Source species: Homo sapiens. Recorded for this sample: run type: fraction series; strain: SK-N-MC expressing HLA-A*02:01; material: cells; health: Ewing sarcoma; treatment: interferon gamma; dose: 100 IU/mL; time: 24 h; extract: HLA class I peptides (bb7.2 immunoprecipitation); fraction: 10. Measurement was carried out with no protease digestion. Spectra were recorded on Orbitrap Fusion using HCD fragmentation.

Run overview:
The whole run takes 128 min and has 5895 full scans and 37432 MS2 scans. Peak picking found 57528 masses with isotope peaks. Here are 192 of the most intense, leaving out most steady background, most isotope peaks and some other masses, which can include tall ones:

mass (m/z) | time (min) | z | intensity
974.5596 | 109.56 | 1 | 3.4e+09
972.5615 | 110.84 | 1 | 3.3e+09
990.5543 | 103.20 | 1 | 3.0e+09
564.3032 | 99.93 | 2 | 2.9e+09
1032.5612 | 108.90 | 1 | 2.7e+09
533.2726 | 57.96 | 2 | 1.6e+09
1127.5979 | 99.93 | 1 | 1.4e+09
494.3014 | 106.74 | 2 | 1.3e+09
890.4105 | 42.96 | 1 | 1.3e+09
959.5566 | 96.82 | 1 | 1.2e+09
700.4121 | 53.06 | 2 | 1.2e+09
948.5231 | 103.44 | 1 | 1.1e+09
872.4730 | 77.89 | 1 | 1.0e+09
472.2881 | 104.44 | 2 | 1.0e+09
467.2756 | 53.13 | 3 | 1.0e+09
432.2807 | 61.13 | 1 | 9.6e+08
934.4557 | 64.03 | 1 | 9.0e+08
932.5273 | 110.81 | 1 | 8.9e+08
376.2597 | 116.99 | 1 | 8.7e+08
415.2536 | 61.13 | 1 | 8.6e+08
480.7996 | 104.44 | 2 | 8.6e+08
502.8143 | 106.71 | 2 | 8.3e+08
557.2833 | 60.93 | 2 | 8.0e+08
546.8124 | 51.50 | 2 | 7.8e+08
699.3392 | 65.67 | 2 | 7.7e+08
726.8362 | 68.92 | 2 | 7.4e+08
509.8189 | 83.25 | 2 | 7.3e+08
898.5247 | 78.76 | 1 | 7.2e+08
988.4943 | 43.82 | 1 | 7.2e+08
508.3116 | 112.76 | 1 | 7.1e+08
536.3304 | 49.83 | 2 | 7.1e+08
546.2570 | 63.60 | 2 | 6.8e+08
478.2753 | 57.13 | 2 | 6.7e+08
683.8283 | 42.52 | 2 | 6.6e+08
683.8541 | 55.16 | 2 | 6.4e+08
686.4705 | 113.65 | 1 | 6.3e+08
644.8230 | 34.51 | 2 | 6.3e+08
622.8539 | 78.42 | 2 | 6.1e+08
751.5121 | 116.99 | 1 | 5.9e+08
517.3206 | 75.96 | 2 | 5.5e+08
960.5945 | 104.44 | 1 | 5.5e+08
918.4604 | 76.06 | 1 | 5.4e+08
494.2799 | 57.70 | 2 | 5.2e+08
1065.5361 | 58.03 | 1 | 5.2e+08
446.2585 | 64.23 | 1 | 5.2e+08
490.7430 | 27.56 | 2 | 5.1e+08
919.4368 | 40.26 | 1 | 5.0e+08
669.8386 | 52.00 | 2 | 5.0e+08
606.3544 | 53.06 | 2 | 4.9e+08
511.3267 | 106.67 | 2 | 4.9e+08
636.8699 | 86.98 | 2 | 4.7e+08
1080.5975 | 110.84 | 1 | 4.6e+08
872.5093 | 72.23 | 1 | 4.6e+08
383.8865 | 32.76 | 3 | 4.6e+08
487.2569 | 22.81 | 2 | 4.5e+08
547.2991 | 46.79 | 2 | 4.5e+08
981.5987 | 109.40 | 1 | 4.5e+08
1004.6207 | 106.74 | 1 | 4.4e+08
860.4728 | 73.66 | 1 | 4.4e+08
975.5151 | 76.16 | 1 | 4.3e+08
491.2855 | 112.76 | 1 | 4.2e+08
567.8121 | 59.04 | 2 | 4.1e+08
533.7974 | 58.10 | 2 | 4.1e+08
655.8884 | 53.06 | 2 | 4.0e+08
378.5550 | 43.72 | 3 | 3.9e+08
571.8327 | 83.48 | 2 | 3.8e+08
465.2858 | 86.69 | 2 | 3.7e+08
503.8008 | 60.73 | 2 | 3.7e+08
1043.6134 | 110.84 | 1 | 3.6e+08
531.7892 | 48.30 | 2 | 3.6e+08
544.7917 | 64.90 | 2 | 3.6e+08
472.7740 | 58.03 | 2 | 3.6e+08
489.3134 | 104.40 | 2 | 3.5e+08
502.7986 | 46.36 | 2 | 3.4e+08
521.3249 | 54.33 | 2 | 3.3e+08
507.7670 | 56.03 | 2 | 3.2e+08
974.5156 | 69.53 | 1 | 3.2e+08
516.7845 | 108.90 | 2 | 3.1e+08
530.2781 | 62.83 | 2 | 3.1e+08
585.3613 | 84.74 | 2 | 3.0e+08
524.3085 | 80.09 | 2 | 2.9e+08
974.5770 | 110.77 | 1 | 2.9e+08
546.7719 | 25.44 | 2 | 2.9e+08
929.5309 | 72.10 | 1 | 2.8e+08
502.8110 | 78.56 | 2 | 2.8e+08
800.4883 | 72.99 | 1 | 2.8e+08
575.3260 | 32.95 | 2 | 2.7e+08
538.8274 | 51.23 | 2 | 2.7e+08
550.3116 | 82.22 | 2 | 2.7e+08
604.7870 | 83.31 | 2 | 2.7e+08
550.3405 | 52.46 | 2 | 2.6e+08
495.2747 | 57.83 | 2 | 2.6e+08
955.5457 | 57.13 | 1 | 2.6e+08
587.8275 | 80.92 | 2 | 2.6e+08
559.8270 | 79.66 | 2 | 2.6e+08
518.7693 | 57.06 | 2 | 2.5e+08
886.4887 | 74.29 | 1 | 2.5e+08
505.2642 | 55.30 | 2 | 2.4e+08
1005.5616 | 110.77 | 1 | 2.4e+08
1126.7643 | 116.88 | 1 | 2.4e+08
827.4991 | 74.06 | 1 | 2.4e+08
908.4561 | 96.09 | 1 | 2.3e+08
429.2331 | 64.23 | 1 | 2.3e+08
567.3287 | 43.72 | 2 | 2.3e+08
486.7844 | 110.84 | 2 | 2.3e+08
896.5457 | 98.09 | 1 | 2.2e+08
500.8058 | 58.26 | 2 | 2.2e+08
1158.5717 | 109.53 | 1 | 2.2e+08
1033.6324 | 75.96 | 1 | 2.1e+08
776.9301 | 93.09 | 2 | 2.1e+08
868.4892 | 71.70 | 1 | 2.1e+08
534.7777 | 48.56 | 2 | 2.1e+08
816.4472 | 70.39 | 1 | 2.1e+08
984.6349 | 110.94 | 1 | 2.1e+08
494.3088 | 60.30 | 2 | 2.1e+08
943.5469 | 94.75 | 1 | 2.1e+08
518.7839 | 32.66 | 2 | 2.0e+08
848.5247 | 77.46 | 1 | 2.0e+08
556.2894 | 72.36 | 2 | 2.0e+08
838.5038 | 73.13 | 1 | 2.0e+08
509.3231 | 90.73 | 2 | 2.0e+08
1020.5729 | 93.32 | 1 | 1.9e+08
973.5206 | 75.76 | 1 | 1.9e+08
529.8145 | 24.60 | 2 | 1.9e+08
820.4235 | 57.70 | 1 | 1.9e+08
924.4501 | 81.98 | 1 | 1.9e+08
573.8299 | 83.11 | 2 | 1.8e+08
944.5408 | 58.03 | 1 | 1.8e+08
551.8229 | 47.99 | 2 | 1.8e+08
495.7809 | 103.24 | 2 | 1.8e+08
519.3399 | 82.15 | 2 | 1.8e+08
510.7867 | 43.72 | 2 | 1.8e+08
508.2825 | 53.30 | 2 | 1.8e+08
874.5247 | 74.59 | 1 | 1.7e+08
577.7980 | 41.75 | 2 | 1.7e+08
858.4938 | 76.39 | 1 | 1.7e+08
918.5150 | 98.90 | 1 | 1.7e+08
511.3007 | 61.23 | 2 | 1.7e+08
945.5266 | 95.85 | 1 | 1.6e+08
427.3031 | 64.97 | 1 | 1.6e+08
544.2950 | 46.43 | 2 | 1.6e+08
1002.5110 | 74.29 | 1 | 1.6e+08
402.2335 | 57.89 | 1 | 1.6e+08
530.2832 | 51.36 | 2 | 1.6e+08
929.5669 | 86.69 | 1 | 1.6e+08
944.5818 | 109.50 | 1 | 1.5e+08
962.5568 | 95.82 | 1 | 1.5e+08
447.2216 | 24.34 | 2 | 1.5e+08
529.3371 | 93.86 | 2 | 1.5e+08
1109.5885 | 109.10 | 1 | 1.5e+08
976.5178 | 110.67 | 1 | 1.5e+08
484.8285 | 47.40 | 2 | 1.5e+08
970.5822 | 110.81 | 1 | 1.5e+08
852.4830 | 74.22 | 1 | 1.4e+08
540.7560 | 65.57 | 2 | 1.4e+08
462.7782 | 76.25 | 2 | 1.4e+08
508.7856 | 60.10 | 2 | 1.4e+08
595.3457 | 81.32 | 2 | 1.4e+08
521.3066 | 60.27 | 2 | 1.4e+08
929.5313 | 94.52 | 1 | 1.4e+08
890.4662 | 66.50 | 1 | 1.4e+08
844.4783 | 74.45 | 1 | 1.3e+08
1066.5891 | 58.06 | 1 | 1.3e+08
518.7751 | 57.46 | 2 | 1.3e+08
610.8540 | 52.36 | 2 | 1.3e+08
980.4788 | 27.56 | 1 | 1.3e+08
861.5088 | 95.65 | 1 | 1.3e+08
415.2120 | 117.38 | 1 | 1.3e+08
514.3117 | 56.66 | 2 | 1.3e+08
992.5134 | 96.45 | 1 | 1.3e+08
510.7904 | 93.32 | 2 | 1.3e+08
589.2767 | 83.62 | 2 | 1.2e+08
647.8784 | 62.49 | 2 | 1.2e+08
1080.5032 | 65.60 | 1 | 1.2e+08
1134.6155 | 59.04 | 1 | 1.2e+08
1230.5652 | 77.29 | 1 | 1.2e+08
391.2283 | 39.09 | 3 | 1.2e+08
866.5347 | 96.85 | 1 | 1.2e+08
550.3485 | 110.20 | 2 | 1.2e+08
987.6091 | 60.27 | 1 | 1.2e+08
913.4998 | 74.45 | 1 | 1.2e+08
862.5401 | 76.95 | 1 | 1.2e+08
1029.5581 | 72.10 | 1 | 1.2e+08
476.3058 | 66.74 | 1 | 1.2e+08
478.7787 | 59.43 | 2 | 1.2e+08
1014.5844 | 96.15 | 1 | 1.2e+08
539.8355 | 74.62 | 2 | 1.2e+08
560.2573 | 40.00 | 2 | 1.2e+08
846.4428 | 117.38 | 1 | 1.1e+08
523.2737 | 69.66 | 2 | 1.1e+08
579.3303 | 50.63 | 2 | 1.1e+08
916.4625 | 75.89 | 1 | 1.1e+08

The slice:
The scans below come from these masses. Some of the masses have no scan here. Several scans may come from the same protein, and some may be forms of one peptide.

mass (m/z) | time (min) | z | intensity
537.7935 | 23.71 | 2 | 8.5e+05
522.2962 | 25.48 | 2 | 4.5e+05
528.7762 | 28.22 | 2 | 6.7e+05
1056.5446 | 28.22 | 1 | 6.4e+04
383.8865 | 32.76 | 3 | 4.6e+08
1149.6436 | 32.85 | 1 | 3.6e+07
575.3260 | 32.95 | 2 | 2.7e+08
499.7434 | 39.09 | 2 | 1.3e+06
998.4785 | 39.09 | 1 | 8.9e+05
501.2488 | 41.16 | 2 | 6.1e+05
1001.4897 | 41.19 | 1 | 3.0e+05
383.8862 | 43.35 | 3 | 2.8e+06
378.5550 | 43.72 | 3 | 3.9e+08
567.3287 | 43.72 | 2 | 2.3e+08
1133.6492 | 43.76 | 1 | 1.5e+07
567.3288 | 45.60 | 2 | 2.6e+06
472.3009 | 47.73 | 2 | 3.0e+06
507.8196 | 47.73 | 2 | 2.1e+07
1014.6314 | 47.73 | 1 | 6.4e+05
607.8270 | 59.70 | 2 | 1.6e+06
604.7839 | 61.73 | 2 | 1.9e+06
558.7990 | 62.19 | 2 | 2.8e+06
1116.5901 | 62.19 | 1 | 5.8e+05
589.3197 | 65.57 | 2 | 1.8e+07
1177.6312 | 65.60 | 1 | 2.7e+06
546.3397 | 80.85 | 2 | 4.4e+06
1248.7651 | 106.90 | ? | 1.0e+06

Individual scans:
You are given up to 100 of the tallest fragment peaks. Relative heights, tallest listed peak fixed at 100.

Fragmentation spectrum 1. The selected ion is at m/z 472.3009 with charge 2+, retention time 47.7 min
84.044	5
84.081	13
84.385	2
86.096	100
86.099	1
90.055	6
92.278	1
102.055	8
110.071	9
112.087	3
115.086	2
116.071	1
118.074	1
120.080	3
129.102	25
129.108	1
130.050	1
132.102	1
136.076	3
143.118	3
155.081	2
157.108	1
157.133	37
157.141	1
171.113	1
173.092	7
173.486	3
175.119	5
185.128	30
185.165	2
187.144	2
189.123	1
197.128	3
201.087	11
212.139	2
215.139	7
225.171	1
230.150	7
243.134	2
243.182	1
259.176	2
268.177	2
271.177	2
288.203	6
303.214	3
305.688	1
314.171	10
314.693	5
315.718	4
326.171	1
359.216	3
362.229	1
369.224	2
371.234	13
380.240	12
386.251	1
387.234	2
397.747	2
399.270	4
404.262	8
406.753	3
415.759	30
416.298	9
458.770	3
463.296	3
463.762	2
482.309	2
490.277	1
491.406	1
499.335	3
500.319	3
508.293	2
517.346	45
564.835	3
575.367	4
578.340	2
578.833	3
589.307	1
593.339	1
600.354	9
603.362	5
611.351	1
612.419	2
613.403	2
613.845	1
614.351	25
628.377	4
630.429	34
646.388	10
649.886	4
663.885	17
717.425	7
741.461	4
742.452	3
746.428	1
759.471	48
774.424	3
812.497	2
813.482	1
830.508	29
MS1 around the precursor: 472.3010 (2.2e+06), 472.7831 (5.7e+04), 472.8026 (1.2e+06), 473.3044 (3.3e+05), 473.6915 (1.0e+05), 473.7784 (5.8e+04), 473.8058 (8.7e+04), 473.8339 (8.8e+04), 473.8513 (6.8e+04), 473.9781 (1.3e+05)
Interpreted peaks:
  132.102 y1
  288.203 y2
  416.298 y3
  517.346 y4
  259.176 y4(2+)
  630.429 y5
  315.718 y5(2+)
  759.471 y6
  380.240 y6(2+)
  830.508 y7
  415.759 y7(2+)
  185.128 b2
  314.171 b3
  812.497 b7
  406.753 b7(2+)
  271.177 y2-NH3
  399.270 y3-NH3
  499.335 y4-H2O
  500.319 y4-NH3
  612.419 y5-H2O
  613.403 y5-NH3
  741.461 y6-H2O
  742.452 y6-NH3
  371.234 y6-H2O(2+)
  813.482 y7-NH3
  397.747 b7-H2O(2+)
  157.133 a2
  463.296 prec-H2O(2+)
  173.092 internal AE-CO
  187.144 internal LT-CO
  197.128 internal LT-H2O
  201.087 internal AE
  212.139 internal TK-H2O
  215.139 internal LT
  230.150 internal TK
  243.134 internal EL
  386.251 internal TKR
  84.044 imm E-H2O
  84.081 imm K-NH3
  86.096 imm L/I
  102.055 imm E
  112.087 imm R-NH3
Hits: {"LAELTKRL": "highly likely"}

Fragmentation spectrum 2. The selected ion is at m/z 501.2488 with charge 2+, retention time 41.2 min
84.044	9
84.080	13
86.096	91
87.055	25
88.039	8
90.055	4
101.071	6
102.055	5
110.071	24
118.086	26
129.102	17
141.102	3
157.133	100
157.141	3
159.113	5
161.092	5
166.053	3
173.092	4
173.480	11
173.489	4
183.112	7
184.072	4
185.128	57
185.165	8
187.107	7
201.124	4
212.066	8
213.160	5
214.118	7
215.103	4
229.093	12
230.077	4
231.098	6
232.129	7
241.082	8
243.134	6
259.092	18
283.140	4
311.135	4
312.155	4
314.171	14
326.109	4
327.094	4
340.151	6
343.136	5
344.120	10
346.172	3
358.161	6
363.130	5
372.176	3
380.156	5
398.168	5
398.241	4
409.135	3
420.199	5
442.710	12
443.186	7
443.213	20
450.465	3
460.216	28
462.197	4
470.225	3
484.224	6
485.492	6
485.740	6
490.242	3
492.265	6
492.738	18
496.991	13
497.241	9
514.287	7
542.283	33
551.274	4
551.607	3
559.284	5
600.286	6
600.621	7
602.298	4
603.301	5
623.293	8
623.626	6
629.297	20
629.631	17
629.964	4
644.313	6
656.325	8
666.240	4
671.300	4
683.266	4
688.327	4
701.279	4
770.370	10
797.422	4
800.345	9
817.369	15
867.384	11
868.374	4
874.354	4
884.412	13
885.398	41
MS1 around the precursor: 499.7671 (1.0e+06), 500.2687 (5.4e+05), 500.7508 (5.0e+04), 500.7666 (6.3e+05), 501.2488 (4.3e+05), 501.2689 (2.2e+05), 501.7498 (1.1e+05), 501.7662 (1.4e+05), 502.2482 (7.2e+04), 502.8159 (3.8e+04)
Interpreted peaks:
  118.086 y1
  232.129 y2
  346.172 y3
  460.216 y4
  559.284 y5
  688.327 y6
  817.369 y7
  185.128 b2
  314.171 b3
  443.213 b4
  542.283 b5
  656.325 b6
  770.370 b7
  884.412 b8
  214.118 y2-H2O
  215.103 y2-NH3
  443.186 y4-NH3
  671.300 y6-NH3
  800.345 y7-NH3
  867.384 b8-NH3
  157.133 a2
  514.287 a5
  492.738 prec-NH3(2+)
  229.093 internal NN
  231.098 internal EE-CO
  241.082 internal EE-H2O
  243.134 internal IE
  259.092 internal EE
  340.151 internal EEV-H2O
  343.136 internal NNN
  358.161 internal EEV
  372.176 internal IEE
  84.044 imm E-H2O
  86.096 imm L/I
  87.055 imm N
  102.055 imm E
Hits: {"AIEEVNNNV": "almost certain"}

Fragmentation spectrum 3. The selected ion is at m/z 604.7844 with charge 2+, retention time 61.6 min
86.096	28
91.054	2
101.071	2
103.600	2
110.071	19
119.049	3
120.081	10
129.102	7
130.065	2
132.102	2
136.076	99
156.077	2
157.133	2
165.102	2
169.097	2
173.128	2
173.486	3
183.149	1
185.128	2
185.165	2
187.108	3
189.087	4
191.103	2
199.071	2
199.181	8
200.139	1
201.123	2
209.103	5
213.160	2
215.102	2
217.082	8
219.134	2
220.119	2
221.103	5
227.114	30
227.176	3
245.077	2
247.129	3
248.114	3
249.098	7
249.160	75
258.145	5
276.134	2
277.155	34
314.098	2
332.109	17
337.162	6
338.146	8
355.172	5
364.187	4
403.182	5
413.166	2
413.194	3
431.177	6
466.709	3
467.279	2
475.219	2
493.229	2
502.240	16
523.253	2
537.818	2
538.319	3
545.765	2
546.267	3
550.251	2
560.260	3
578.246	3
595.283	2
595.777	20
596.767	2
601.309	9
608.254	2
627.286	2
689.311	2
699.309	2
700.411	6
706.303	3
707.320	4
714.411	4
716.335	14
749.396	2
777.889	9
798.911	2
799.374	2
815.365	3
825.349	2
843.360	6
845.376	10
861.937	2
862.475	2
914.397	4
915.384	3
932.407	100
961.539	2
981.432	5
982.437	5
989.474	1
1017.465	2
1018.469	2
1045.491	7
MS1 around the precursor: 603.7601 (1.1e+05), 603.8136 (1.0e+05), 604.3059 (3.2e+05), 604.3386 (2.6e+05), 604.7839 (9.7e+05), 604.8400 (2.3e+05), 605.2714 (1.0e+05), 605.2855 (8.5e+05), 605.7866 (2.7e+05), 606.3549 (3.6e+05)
Interpreted peaks:
  227.114 y2
  355.172 y3
  502.240 y4
  601.309 y5
  716.335 y6
  845.376 y7
  932.407 y8
  466.709 y8(2+)
  1045.491 y9
  523.253 y9(2+)
  277.155 b2
  364.187 b3
  493.229 b4
  608.254 b5
  707.320 b6
  560.260 b9(2+)
  209.103 y2-H2O
  337.162 y3-H2O
  338.146 y3-NH3
  699.309 y6-NH3
  914.397 y8-H2O
  915.384 y8-NH3
  475.219 b4-H2O
  689.311 b6-H2O
  249.160 a2
  595.777 prec-H2O(2+)
  173.128 internal LS-CO
  187.108 internal DV-CO
  189.087 internal SE-CO
  199.071 internal SE-H2O
  201.123 internal LS
  215.102 internal DV
  217.082 internal SE
  245.077 internal ED
  276.134 internal FQ
  314.098 internal SED-H2O
  332.109 internal SED
  413.194 internal FQH
  431.177 internal SEDV
  86.096 imm L/I
  101.071 imm Q
  110.071 imm H
  120.081 imm F
  136.076 imm Y
Hits: {"YLSEDVFQHA": "almost certain"}

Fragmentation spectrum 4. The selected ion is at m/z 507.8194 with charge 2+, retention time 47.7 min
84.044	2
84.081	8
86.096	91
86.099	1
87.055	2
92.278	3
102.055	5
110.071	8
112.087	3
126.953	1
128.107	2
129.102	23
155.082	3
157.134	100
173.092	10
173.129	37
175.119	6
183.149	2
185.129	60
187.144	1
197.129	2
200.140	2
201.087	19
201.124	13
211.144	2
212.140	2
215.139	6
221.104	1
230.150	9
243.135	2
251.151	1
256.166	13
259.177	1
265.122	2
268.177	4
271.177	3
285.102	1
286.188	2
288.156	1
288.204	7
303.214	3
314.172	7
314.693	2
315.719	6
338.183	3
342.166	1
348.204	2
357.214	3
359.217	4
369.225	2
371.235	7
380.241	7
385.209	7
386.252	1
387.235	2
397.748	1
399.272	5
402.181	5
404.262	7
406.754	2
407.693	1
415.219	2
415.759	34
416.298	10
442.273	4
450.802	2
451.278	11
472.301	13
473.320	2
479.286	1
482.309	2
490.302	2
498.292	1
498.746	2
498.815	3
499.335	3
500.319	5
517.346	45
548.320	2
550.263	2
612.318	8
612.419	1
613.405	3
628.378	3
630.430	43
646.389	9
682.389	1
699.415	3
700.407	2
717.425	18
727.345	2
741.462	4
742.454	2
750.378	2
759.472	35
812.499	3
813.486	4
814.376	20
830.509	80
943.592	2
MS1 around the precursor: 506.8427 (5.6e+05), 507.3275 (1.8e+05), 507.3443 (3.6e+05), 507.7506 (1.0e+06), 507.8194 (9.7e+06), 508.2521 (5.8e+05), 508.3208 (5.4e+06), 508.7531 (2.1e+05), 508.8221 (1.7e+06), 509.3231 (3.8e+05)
Relative to scan 1, this peptide measures about 71.04 Da heavier. The peaks in common include scan 1's y4, y4(2+), y5, y5(2+), y6, y6(2+), y7 and y7(2+). Shifted by that mass, divided by the ion's charge: scan 1's b2 to 256.166 (b3 here), b3 to 385.209 (b4 here), b7(2+) to 442.273 (b8(2+) here).
Interpreted peaks:
  288.204 y2
  416.298 y3
  517.346 y4
  259.177 y4(2+)
  630.430 y5
  315.719 y5(2+)
  759.472 y6
  380.241 y6(2+)
  830.509 y7
  415.759 y7(2+)
  943.592 y8
  472.301 y8(2+)
  185.129 b2
  256.166 b3
  385.209 b4
  498.292 b5
  442.273 b8(2+)
  271.177 y2-NH3
  399.272 y3-NH3
  499.335 y4-H2O
  500.319 y4-NH3
  612.419 y5-H2O
  613.405 y5-NH3
  741.462 y6-H2O
  371.235 y6-H2O(2+)
  812.499 y7-H2O
  813.486 y7-NH3
  406.754 y7-H2O(2+)
  157.134 a2
  357.214 a4
  498.815 prec-H2O(2+)
  173.092 internal AE-CO
  187.144 internal LT-CO
  197.129 internal LT-H2O
  201.087 internal AE
  212.140 internal TK-H2O
  215.139 internal LT
  230.150 internal TK
  243.135 internal EL
  314.172 internal LAE
  386.252 internal TKR
  415.219 internal AELT
  84.044 imm E-H2O
  84.081 imm K-NH3
  86.096 imm L/I
  102.055 imm E
  112.087 imm R-NH3
Hits: {"ALAELTKRL": "almost certain"}

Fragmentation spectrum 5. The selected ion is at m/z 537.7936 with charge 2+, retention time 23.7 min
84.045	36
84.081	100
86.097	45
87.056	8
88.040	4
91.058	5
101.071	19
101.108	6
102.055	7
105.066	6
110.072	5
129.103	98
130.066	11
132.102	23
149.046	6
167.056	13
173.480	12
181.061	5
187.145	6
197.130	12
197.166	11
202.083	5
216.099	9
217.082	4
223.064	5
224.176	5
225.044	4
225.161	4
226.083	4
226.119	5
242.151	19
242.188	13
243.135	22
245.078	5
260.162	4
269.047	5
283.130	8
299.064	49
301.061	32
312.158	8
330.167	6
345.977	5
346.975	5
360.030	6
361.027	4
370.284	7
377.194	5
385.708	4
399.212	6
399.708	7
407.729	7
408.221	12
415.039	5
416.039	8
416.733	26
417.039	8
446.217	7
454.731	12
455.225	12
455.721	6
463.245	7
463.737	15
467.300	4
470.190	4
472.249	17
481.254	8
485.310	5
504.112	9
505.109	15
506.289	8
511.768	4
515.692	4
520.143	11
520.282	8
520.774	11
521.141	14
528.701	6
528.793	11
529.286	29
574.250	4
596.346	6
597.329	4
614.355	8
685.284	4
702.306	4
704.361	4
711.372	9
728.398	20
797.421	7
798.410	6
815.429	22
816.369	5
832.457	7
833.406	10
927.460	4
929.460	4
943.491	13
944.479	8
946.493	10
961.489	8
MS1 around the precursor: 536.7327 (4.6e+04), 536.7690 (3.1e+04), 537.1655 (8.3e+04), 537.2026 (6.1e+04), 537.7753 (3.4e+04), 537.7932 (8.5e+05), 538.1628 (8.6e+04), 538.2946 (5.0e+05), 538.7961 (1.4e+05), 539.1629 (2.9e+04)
Interpreted peaks:
  132.102 y1
  260.162 y2
  833.406 y7
  946.493 y8
  242.188 b2
  370.284 b3
  485.310 b4
  614.355 b5
  728.398 b6
  815.429 b7
  408.221 b7(2+)
  943.491 b8
  472.249 b8(2+)
  242.151 y2-H2O
  243.135 y2-NH3
  330.167 y3-NH3
  929.460 y8-NH3
  224.176 b2-H2O
  225.161 b2-NH3
  467.300 b4-H2O
  596.346 b5-H2O
  597.329 b5-NH3
  711.372 b6-NH3
  797.421 b7-H2O
  798.410 b7-NH3
  399.212 b7-H2O(2+)
  399.708 b7-NH3(2+)
  463.245 b8-H2O(2+)
  463.737 b8-NH3(2+)
  101.108 a1
  528.793 prec-H2O(2+)
  529.286 prec-NH3(2+)
  84.045 imm E-H2O
  84.081 imm K-NH3
  86.097 imm L/I
  87.056 imm N
  88.040 imm D
  101.071 imm Q
  102.055 imm E
Hits: {"KLKDENSQL": "almost certain"}

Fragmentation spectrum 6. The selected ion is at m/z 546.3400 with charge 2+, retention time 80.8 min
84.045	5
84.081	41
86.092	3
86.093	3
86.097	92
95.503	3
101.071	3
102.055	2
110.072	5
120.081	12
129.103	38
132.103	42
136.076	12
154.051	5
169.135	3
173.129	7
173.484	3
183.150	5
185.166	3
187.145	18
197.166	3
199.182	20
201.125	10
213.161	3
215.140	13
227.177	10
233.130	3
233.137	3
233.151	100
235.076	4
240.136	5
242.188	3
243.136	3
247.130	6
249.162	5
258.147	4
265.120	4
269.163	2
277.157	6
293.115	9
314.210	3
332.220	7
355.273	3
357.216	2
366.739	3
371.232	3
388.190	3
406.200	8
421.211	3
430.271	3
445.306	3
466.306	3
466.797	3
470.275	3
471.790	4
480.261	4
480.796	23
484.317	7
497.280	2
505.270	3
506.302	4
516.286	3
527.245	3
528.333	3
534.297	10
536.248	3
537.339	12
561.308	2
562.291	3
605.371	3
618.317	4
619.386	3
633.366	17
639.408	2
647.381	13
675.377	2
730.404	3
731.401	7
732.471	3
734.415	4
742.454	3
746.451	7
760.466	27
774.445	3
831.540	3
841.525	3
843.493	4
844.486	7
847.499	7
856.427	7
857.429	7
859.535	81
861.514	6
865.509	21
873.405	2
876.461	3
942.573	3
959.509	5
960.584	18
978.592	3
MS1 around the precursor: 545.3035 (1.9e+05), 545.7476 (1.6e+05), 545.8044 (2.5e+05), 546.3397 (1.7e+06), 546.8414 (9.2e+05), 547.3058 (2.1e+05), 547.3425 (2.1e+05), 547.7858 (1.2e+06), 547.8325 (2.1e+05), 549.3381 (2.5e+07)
Interpreted peaks:
  132.103 y1
  233.151 y2
  332.220 y3
  445.306 y4
  865.509 y7
  978.592 y8
  227.177 b2
  355.273 b3
  484.317 b4
  647.381 b5
  760.466 b6
  859.535 b7
  430.271 b7(2+)
  960.584 b8
  480.796 b8(2+)
  215.140 y2-H2O
  314.210 y3-H2O
  847.499 y7-H2O
  466.306 b4-H2O
  742.454 b6-H2O
  841.525 b7-H2O
  942.573 b8-H2O
  471.790 b8-H2O(2+)
  199.182 a2
  619.386 a5
  732.471 a6
  831.540 a7
  537.339 prec-H2O(2+)
  173.129 internal VT-CO
  185.166 internal LV-CO
  201.125 internal VT
  213.161 internal LV
  240.136 internal KE-H2O
  242.188 internal LK
  249.162 internal YL-CO
  258.147 internal KE
  265.120 internal EY-CO
  277.157 internal YL
  293.115 internal EY
  371.232 internal LKE
  388.190 internal EYL-H2O
  406.200 internal EYL
  421.211 internal KEY
  505.270 internal EYLV
  534.297 internal LKEY
  84.045 imm E-H2O
  84.081 imm K-NH3
  86.097 imm L/I
  102.055 imm E
  136.076 imm Y
Hits: {"LLKEYLVTL": "almost certain"}

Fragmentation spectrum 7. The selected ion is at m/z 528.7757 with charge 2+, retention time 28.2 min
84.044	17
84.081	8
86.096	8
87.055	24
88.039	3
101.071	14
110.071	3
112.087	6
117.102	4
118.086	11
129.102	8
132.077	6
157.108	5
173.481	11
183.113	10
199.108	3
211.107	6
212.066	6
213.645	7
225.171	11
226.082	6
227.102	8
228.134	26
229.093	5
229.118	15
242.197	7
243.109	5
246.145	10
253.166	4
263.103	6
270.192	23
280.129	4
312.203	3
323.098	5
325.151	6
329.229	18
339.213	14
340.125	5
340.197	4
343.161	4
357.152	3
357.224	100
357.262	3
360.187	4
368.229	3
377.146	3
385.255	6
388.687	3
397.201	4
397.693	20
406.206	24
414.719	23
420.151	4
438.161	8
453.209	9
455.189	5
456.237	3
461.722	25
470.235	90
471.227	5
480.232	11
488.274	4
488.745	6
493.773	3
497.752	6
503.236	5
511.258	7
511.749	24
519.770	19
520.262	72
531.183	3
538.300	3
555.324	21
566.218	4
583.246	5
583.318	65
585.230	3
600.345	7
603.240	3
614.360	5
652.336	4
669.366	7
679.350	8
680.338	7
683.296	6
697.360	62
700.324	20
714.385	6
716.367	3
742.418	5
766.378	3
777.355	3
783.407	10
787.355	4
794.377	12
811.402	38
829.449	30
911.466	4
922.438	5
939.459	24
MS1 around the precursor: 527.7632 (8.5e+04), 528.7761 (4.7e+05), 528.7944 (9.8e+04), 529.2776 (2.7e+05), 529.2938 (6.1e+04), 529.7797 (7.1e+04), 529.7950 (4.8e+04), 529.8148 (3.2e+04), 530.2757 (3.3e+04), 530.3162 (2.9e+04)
Interpreted peaks:
  118.086 y1
  246.145 y2
  360.187 y3
  700.324 y6
  787.355 y7
  270.192 b2
  357.224 b3
  583.318 b5
  697.360 b6
  811.402 b7
  406.206 b7(2+)
  939.459 b8
  470.235 b8(2+)
  228.134 y2-H2O
  229.118 y2-NH3
  343.161 y3-NH3
  683.296 y6-NH3
  253.166 b2-NH3
  339.213 b3-H2O
  340.197 b3-NH3
  679.350 b6-H2O
  680.338 b6-NH3
  794.377 b7-NH3
  397.201 b7-H2O(2+)
  397.693 b7-NH3(2+)
  922.438 b8-NH3
  461.722 b8-NH3(2+)
  242.197 a2
  329.229 a3
  555.324 a5
  669.366 a6
  783.407 a7
  911.466 a8
  519.770 prec-H2O(2+)
  520.262 prec-NH3(2+)
  199.108 internal PE-CO
  227.102 internal PE
  229.093 internal NN
  243.109 internal NQ
  357.152 internal NNQ
  455.189 internal PENN
  583.246 internal PENNQ
  84.044 imm E-H2O
  86.096 imm L/I
  87.055 imm N
  101.071 imm Q
  112.087 imm R-NH3
Hits: {"RLSPENNQV": "almost certain"}

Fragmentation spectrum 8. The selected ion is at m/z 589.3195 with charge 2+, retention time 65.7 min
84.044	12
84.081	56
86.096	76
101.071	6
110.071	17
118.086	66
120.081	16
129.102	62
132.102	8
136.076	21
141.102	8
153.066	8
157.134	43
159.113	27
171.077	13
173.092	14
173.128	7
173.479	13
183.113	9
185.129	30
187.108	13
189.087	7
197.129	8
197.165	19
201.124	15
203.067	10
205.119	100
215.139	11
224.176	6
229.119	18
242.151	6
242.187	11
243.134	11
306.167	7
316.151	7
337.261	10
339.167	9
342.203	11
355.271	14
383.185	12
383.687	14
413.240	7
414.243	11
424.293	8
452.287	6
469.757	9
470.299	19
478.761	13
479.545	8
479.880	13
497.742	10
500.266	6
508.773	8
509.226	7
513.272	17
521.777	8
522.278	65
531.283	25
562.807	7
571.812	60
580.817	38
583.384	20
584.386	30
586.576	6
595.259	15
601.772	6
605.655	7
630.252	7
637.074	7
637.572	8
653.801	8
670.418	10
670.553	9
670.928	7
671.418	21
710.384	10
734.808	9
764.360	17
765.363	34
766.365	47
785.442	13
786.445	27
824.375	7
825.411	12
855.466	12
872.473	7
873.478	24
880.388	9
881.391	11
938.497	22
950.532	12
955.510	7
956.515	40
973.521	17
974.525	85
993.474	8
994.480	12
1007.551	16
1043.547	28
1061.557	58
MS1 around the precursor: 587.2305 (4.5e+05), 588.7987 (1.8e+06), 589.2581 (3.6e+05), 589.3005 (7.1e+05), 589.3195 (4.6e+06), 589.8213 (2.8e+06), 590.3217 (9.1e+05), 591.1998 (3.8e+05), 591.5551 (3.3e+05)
Interpreted peaks:
  118.086 y1
  205.119 y2
  306.167 y3
  595.259 y6
  242.187 b2
  355.271 b3
  470.299 b4
  583.384 b5
  670.418 b6
  785.442 b7
  872.473 b8
  973.521 b9
  187.108 y2-H2O
  224.176 b2-H2O
  337.261 b3-H2O
  452.287 b4-H2O
  955.510 b9-H2O
  521.777 b10-H2O(2+)
  316.151 internal DLS
  342.203 internal LLD
  84.081 imm K-NH3
  86.096 imm L/I
Hits: {"KLLDLSDSTSV": "almost certain"}

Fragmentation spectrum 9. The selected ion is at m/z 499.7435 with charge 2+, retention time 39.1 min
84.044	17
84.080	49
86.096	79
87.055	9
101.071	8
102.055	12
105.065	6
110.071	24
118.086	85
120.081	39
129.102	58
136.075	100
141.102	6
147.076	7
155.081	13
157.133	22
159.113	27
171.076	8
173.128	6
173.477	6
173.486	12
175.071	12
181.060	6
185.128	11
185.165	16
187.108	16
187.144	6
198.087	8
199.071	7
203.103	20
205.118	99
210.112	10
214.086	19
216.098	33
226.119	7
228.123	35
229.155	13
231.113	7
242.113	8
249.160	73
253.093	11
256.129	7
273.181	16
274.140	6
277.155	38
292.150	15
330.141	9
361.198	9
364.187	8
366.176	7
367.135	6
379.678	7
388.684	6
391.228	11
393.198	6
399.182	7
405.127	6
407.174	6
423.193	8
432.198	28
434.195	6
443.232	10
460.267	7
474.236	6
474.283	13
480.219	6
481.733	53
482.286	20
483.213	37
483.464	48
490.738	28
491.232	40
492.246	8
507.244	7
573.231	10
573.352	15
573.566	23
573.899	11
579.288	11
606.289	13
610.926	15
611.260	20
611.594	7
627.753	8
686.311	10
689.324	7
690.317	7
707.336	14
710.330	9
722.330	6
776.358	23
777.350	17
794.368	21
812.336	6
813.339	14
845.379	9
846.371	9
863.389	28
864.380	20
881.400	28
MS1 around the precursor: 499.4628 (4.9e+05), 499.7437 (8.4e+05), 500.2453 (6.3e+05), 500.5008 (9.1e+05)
Interpreted peaks:
  118.086 y1
  205.118 y2
  292.150 y3
  393.198 y4
  507.244 y5
  722.330 y7
  277.155 b2
  364.187 b3
  492.246 b4
  606.289 b5
  707.336 b6
  794.368 b7
  881.400 b8
  187.108 y2-H2O
  274.140 y3-H2O
  474.236 b4-H2O
  689.324 b6-H2O
  776.358 b7-H2O
  863.389 b8-H2O
  864.380 b8-NH3
  249.160 a2
  490.738 prec-H2O(2+)
  491.232 prec-NH3(2+)
  147.076 internal SS-CO
  175.071 internal SS
  198.087 internal SQ-H2O
  216.098 internal SQ
  330.141 internal SQN
  84.044 imm Q-NH3
  86.096 imm L/I
  87.055 imm N
  101.071 imm Q
  136.075 imm Y
Hits: {"YLSQNTSSV": "almost certain"}

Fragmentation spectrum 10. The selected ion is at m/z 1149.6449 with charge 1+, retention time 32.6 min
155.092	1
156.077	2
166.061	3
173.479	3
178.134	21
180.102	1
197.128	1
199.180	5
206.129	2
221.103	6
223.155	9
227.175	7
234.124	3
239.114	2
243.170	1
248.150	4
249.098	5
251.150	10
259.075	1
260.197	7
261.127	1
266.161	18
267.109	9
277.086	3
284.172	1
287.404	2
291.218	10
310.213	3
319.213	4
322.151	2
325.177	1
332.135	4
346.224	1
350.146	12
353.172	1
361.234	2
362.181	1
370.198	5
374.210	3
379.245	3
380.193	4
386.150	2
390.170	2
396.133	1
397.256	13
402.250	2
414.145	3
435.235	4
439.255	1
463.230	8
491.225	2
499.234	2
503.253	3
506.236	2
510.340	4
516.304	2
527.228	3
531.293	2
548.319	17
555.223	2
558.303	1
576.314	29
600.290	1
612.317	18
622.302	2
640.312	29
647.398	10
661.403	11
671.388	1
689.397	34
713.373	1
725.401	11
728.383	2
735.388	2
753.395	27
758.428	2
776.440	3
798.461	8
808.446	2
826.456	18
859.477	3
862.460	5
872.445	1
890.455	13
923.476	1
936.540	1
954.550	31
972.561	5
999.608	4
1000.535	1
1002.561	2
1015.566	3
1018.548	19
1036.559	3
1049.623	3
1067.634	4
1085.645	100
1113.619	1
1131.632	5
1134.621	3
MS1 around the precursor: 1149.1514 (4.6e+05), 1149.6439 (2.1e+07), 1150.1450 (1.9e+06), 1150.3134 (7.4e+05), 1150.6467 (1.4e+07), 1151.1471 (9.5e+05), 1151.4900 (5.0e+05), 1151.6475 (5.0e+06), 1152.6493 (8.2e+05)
Interpreted peaks:
  260.197 y2
  397.256 y3
  510.340 y4
  647.398 y5
  776.440 y6
  923.476 y7
  1036.559 y8
  227.175 b2
  374.210 b3
  503.253 b4
  640.312 b5
  753.395 b6
  890.455 b7
  1018.548 b8
  379.245 y3-H2O
  758.428 y6-H2O
  859.477 y7-CH4SO
  972.561 y8-CH4SO
  310.213 b3-CH4SO
  439.255 b4-CH4SO
  576.314 b5-CH4SO
  622.302 b5-H2O
  689.397 b6-CH4SO
  735.388 b6-H2O
  826.456 b7-CH4SO
  872.445 b7-H2O
  954.550 b8-CH4SO
  1000.535 b8-H2O
  199.180 a2
  612.317 a5
  725.401 a6
  862.460 a7
  1085.645 prec-CH4SO
  1131.632 prec-H2O
  362.181 internal EHI-H2O
  380.193 internal EHI
  390.170 internal LM(+15.99)E
  396.133 internal M(+15.99)EH-H2O
  414.145 internal M(+15.99)EH
  516.304 internal HIHK
  527.228 internal LM(+15.99)EH
Hits: {"ILM(+15.99)EHIHKL": "almost certain"}

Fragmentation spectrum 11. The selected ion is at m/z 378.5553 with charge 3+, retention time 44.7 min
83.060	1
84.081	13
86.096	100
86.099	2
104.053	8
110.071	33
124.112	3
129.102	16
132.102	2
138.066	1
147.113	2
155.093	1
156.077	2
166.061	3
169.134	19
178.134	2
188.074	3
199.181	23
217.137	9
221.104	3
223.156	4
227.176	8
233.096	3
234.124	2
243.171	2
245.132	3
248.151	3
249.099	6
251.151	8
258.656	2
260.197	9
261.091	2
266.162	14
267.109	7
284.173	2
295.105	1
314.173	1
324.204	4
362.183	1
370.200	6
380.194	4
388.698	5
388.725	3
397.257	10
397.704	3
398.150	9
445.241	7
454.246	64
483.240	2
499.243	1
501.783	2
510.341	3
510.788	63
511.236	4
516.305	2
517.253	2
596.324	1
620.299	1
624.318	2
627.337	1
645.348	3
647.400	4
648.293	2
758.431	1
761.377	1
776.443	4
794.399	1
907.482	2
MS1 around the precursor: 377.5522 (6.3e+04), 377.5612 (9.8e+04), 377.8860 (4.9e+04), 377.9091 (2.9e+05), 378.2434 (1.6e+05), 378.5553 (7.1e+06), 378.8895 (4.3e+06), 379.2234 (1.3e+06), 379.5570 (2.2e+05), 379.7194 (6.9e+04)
Compared with scan 10, the neutral mass is about 15.99 Da lighter. The peaks in common include that scan's b2, y2, y3, y4, y5 and y6. Shifted by that mass: that scan's b5 to 624.318, y7 to 907.482.
Interpreted peaks:
  132.102 y1
  260.197 y2
  397.257 y3
  510.341 y4
  647.400 y5
  324.204 y5(2+)
  776.443 y6
  388.725 y6(2+)
  907.482 y7
  454.246 y7(2+)
  510.788 y8(2+)
  227.176 b2
  624.318 b5
  501.783 b8(2+)
  243.171 y2-NH3
  758.431 y6-H2O
  445.241 y7-H2O(2+)
  199.181 a2
  596.324 a5
  217.137 internal LM-CO
  223.156 internal HI-CO
  233.096 internal ME-CO
  245.132 internal LM
  249.099 internal EH-H2O
  251.151 internal HI
  261.091 internal ME
  266.162 internal HK
  267.109 internal EH
  362.183 internal EHI-H2O
  380.194 internal EHI
  398.150 internal MEH
  511.236 internal LMEH
  516.305 internal HIHK
  517.253 internal EHIH
  84.081 imm K-NH3
  86.096 imm L/I
  104.053 imm M
  110.071 imm H
Hits: {"ILMEHIHKL": "almost certain"}

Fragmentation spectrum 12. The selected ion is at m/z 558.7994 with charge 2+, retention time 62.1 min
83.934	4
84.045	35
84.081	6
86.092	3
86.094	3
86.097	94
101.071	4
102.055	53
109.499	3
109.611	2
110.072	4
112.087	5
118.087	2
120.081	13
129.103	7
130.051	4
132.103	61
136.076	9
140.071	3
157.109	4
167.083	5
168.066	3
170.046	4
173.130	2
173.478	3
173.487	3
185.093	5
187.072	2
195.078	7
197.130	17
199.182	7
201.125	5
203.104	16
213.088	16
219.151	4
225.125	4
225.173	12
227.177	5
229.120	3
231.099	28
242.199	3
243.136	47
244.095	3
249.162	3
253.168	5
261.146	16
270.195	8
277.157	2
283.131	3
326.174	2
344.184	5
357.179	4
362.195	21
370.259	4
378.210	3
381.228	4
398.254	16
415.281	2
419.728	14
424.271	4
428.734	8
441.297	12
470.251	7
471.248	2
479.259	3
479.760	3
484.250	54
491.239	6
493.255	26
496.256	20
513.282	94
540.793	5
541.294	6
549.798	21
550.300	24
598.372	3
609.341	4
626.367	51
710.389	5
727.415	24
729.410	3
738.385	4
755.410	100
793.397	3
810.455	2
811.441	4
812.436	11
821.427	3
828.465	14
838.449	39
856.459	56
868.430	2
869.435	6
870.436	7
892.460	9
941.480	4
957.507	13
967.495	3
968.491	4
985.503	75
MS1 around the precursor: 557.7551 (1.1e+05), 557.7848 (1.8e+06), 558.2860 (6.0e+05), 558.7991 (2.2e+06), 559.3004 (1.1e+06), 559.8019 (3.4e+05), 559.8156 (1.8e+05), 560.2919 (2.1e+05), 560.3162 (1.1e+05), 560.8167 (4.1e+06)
Interpreted peaks:
  132.103 y1
  261.146 y2
  362.195 y3
  491.239 y4
  270.195 b2
  398.254 b3
  513.282 b4
  626.367 b5
  755.410 b6
  378.210 b6(2+)
  856.459 b7
  428.734 b7(2+)
  985.503 b8
  493.255 b8(2+)
  243.136 y2-H2O
  344.184 y3-H2O
  253.168 b2-NH3
  381.228 b3-NH3
  496.256 b4-NH3
  609.341 b5-NH3
  738.385 b6-NH3
  838.449 b7-H2O
  419.728 b7-H2O(2+)
  967.495 b8-H2O
  484.250 b8-H2O(2+)
  242.199 a2
  370.259 a3
  598.372 a5
  727.415 a6
  828.465 a7
  957.507 a8
  549.798 prec-H2O(2+)
  201.125 internal DL-CO
  203.104 internal ET-CO
  213.088 internal ET-H2O
  229.120 internal DL
  231.099 internal ET
  244.095 internal QD
  357.179 internal IQD
  84.045 imm E-H2O
  86.097 imm L/I
  101.071 imm Q
  102.055 imm E
  112.087 imm R-NH3
  550.300 prec-H2O(2+) M+1
Hits: {"RIQDLETEL": "almost certain"}

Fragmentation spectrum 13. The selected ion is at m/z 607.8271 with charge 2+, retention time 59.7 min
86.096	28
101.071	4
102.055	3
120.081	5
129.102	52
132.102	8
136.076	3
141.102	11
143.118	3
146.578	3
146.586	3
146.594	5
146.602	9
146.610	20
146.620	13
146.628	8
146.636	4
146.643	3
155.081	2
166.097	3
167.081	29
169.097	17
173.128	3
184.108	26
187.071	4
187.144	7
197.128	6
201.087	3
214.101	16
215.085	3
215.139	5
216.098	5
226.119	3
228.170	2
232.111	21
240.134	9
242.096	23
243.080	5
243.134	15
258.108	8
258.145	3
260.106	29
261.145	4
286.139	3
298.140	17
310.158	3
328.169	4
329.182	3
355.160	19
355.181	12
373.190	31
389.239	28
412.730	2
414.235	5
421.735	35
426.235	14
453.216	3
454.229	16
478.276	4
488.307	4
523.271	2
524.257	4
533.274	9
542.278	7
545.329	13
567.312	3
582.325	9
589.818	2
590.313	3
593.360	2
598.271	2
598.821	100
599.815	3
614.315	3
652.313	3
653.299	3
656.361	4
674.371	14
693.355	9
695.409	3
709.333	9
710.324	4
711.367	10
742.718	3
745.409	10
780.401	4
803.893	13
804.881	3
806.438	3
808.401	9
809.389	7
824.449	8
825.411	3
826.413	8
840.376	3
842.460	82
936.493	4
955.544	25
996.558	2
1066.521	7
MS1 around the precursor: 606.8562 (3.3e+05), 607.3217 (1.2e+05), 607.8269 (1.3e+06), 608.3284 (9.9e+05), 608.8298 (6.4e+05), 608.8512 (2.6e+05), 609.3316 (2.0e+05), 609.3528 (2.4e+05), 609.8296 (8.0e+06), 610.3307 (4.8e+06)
Interpreted peaks:
  132.102 y1
  261.145 y2
  389.239 y3
  488.307 y4
  545.329 y5
  674.371 y6
  745.409 y7
  842.460 y8
  421.735 y8(2+)
  955.544 y9
  478.276 y9(2+)
  260.106 b2
  373.190 b3
  826.413 b8
  542.278 b10(2+)
  243.134 y2-H2O
  656.361 y6-H2O
  824.449 y8-H2O
  412.730 y8-H2O(2+)
  242.096 b2-H2O
  243.080 b2-NH3
  355.181 b3-H2O
  453.216 b4-NH3
  523.271 b5-H2O
  524.257 b5-NH3
  652.313 b6-H2O
  653.299 b6-NH3
  709.333 b7-H2O
  710.324 b7-NH3
  808.401 b8-H2O
  809.389 b8-NH3
  936.493 b9-H2O
  1066.521 b10-NH3
  533.274 b10-H2O(2+)
  101.071 a1
  232.111 a2
  598.821 prec-H2O(2+)
  141.102 internal PA-CO
  169.097 internal PA
  187.071 internal EG
  201.087 internal AE
  228.170 internal VK
  240.134 internal KE-H2O
  258.108 internal AEG
  258.145 internal KE
  286.139 internal EGV
  298.140 internal PAE
  355.160 internal PAEG
  414.235 internal EGVK
  454.229 internal PAEGV
  582.325 internal PAEGVK
  86.096 imm L/I
  102.055 imm E
Hits: {"QMLPAEGVKEL": "almost certain"}

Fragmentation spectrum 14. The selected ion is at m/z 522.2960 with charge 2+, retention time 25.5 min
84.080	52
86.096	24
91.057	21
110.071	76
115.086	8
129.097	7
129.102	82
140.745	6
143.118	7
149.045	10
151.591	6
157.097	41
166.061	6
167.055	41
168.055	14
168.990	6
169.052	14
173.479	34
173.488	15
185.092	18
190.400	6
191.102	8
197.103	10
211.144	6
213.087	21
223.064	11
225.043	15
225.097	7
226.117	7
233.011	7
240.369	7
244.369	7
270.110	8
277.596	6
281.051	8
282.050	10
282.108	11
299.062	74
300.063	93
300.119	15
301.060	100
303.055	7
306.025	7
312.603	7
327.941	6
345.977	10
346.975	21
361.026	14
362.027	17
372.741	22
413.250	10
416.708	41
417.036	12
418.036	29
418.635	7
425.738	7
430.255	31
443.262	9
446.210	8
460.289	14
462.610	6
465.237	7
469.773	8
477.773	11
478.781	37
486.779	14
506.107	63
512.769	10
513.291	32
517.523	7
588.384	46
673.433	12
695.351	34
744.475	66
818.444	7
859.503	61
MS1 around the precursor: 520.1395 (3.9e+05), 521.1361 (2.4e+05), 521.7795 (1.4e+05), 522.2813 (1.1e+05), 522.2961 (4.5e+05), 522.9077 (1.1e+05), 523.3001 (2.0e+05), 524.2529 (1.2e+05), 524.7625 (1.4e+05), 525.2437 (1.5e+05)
Interpreted peaks:
  191.102 y2
  460.289 y4
  588.384 y5
  744.475 y7
  372.741 y7(2+)
  859.503 y8
  430.255 y8(2+)
  478.781 y9(2+)
  185.092 b2
  300.119 b3
  477.773 b9(2+)
  443.262 y4-NH3
  469.773 y9-H2O(2+)
  282.108 b3-H2O
  157.097 a2
  513.291 prec-H2O(2+)
  270.110 internal PDG
  84.080 imm K-NH3
  86.096 imm L/I
Hits: {"SPDGVKRITA": "almost certain"}

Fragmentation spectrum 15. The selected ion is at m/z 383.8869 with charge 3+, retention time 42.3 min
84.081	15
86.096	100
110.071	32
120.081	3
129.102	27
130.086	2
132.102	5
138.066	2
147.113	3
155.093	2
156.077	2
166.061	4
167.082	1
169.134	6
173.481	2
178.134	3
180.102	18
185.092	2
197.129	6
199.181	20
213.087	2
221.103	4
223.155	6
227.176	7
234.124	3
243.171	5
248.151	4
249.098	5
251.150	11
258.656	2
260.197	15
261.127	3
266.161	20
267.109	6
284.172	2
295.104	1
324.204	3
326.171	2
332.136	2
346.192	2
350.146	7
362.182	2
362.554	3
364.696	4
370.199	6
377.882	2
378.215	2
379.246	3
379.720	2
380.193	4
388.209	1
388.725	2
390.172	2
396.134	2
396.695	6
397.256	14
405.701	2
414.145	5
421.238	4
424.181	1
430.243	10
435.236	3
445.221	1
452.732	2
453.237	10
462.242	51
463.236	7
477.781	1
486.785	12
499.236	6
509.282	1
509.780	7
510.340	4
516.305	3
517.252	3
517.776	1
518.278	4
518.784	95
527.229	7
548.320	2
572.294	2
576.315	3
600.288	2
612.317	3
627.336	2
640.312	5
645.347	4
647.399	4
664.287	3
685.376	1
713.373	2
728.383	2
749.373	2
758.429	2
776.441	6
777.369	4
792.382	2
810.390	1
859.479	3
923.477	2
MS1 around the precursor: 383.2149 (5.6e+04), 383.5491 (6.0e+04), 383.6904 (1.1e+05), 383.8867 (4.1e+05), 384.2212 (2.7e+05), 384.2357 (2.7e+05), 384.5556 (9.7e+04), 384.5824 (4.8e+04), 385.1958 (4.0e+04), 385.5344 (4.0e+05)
The same neutral mass as scan 10, at another charge, but 10 min later. The peaks in common include scan 10's b2, b5, y2, y3, y4, y5, y6 and y7.
Interpreted peaks:
  132.102 y1
  260.197 y2
  397.256 y3
  510.340 y4
  647.399 y5
  324.204 y5(2+)
  776.441 y6
  388.725 y6(2+)
  923.477 y7
  462.242 y7(2+)
  518.784 y8(2+)
  346.192 y8(3+)
  227.176 b2
  640.312 b5
  509.780 b8(2+)
  243.171 y2-NH3
  379.246 y3-H2O
  758.429 y6-H2O
  379.720 y6-H2O(2+)
  859.479 y7-CH4SO
  430.243 y7-CH4SO(2+)
  453.237 y7-H2O(2+)
  486.785 y8-CH4SO(2+)
  576.315 b5-CH4SO
  199.181 a2
  612.317 a5
  362.554 prec-CH4SO(3+)
  377.882 prec-H2O(3+)
  378.215 prec-NH3(3+)
  223.155 internal HI-CO
  249.098 internal EH-H2O
  251.150 internal HI
  261.127 internal LM(+15.99)
  266.161 internal HK
  267.109 internal EH
  362.182 internal EHI-H2O
  380.193 internal EHI
  388.209 internal HIH
  390.172 internal LM(+15.99)E
  396.134 internal M(+15.99)EH-H2O
  414.145 internal M(+15.99)EH
  516.305 internal HIHK
  517.252 internal EHIH
  527.229 internal LM(+15.99)EH
  84.081 imm K-NH3
  86.096 imm L/I
  110.071 imm H
Hits: {"ILM(+15.99)EHIHKL": "almost certain"}

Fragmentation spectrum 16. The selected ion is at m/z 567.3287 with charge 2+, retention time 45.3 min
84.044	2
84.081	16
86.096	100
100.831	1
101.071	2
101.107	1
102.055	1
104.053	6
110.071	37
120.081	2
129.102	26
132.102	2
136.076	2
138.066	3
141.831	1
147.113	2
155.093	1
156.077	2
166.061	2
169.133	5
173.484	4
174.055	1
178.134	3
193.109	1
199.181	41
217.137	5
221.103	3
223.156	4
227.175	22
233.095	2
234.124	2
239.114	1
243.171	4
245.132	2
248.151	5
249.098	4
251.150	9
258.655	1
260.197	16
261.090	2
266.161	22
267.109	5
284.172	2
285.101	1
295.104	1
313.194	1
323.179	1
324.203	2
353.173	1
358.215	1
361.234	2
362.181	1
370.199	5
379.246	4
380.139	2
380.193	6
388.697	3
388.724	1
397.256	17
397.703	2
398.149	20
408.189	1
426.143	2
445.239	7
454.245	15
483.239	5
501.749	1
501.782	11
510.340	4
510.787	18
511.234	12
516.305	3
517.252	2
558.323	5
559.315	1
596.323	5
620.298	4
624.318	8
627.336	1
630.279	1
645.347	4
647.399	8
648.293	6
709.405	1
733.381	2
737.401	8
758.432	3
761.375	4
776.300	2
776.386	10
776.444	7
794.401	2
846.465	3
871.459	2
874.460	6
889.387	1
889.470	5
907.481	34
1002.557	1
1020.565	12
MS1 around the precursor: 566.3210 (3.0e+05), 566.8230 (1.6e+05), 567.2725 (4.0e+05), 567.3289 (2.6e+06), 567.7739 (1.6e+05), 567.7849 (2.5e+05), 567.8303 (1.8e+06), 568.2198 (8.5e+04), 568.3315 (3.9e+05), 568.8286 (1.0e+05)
The same neutral mass as scan 11, in a different charge state. Shared peaks include that scan's y4, y5, y5(2+), y6, y6(2+), y7, y7(2+) and y8(2+).
Interpreted peaks:
  132.102 y1
  260.197 y2
  397.256 y3
  510.340 y4
  647.399 y5
  324.203 y5(2+)
  776.444 y6
  388.724 y6(2+)
  907.481 y7
  454.245 y7(2+)
  1020.565 y8
  510.787 y8(2+)
  227.175 b2
  358.215 b3
  624.318 b5
  737.401 b6
  874.460 b7
  1002.557 b8
  501.782 b8(2+)
  243.171 y2-NH3
  379.246 y3-H2O
  758.432 y6-H2O
  889.470 y7-H2O
  445.239 y7-H2O(2+)
  199.181 a2
  596.323 a5
  709.405 a6
  846.465 a7
  558.323 prec-H2O(2+)
  217.137 internal LM-CO
  223.156 internal HI-CO
  233.095 internal ME-CO
  239.114 internal EH-CO
  245.132 internal LM
  249.098 internal EH-H2O
  251.150 internal HI
  261.090 internal ME
  266.161 internal HK
  267.109 internal EH
  362.181 internal EHI-H2O
  380.139 internal MEH-H2O
  380.193 internal EHI
  398.149 internal MEH
  511.234 internal LMEH
  516.305 internal HIHK
  517.252 internal EHIH
  84.044 imm E-H2O
  84.081 imm K-NH3
  86.096 imm L/I
  101.107 imm K
  102.055 imm E
  104.053 imm M
  110.071 imm H
Hits: {"ILMEHIHKL": "almost certain"}

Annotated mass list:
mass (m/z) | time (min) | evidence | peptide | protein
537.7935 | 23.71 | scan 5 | KLKDENSQL | HMMR
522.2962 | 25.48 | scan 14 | SPDGVKRITA | NPLOC4
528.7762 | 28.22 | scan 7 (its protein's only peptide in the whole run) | RLSPENNQV | TAF12 (rests on one peptide)
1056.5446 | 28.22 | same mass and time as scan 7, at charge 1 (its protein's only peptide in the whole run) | RLSPENNQV | TAF12 (rests on one peptide)
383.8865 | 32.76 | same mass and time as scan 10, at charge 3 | ILM(+15.99)EHIHKL | RPL19
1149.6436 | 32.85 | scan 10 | ILM(+15.99)EHIHKL | RPL19
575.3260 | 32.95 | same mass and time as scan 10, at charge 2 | ILM(+15.99)EHIHKL | RPL19
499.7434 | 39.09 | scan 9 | YLSQNTSSV | NPLOC4
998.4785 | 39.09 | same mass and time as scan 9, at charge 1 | YLSQNTSSV | NPLOC4
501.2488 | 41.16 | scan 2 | AIEEVNNNV | GGA1
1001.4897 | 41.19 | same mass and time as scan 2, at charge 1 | AIEEVNNNV | GGA1
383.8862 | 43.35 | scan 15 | ILM(+15.99)EHIHKL | RPL19
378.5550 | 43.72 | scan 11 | ILMEHIHKL | RPL19
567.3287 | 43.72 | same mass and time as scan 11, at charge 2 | ILMEHIHKL | RPL19
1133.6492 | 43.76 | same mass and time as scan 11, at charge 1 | ILMEHIHKL | RPL19
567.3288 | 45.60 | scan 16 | ILMEHIHKL | RPL19
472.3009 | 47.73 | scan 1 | LAELTKRL | SKIC2
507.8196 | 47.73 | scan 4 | ALAELTKRL | SKIC2
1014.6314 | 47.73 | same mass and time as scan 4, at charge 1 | ALAELTKRL | SKIC2
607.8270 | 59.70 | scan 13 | QMLPAEGVKEL | NBAS
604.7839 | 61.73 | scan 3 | YLSEDVFQHA | LNPEP
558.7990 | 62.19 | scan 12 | RIQDLETEL | HMMR
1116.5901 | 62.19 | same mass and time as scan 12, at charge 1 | RIQDLETEL | HMMR
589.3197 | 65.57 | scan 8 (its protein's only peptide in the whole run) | KLLDLSDSTSV | ROCK1 (rests on one peptide)
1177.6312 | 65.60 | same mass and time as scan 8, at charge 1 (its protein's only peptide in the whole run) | KLLDLSDSTSV | ROCK1 (rests on one peptide)
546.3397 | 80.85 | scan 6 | LLKEYLVTL | NBAS
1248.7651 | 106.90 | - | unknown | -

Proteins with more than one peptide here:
- Scans 1 and 4: 2 peptides of Superkiller complex protein 2 (SKIC2, Q15477). These scans cover residues 785-793 of its 1246 residues.
- Scans 5 and 12: 2 peptides of Hyaluronan mediated motility receptor (HMMR, O75330). These scans cover residues 104-112 and 643-651 of its 724 residues.
- Scans 6 and 13: 2 peptides of NBAS subunit of NRZ tethering complex (NBAS, A2RRP1). These scans cover residues 953-961 and 2232-2242 of its 2371 residues.
- Scans 9 and 14: 2 peptides of Nuclear protein localization protein 4 homolog (NPLOC4, Q8TAT6). These scans cover residues 11-20 and 491-499 of its 608 residues.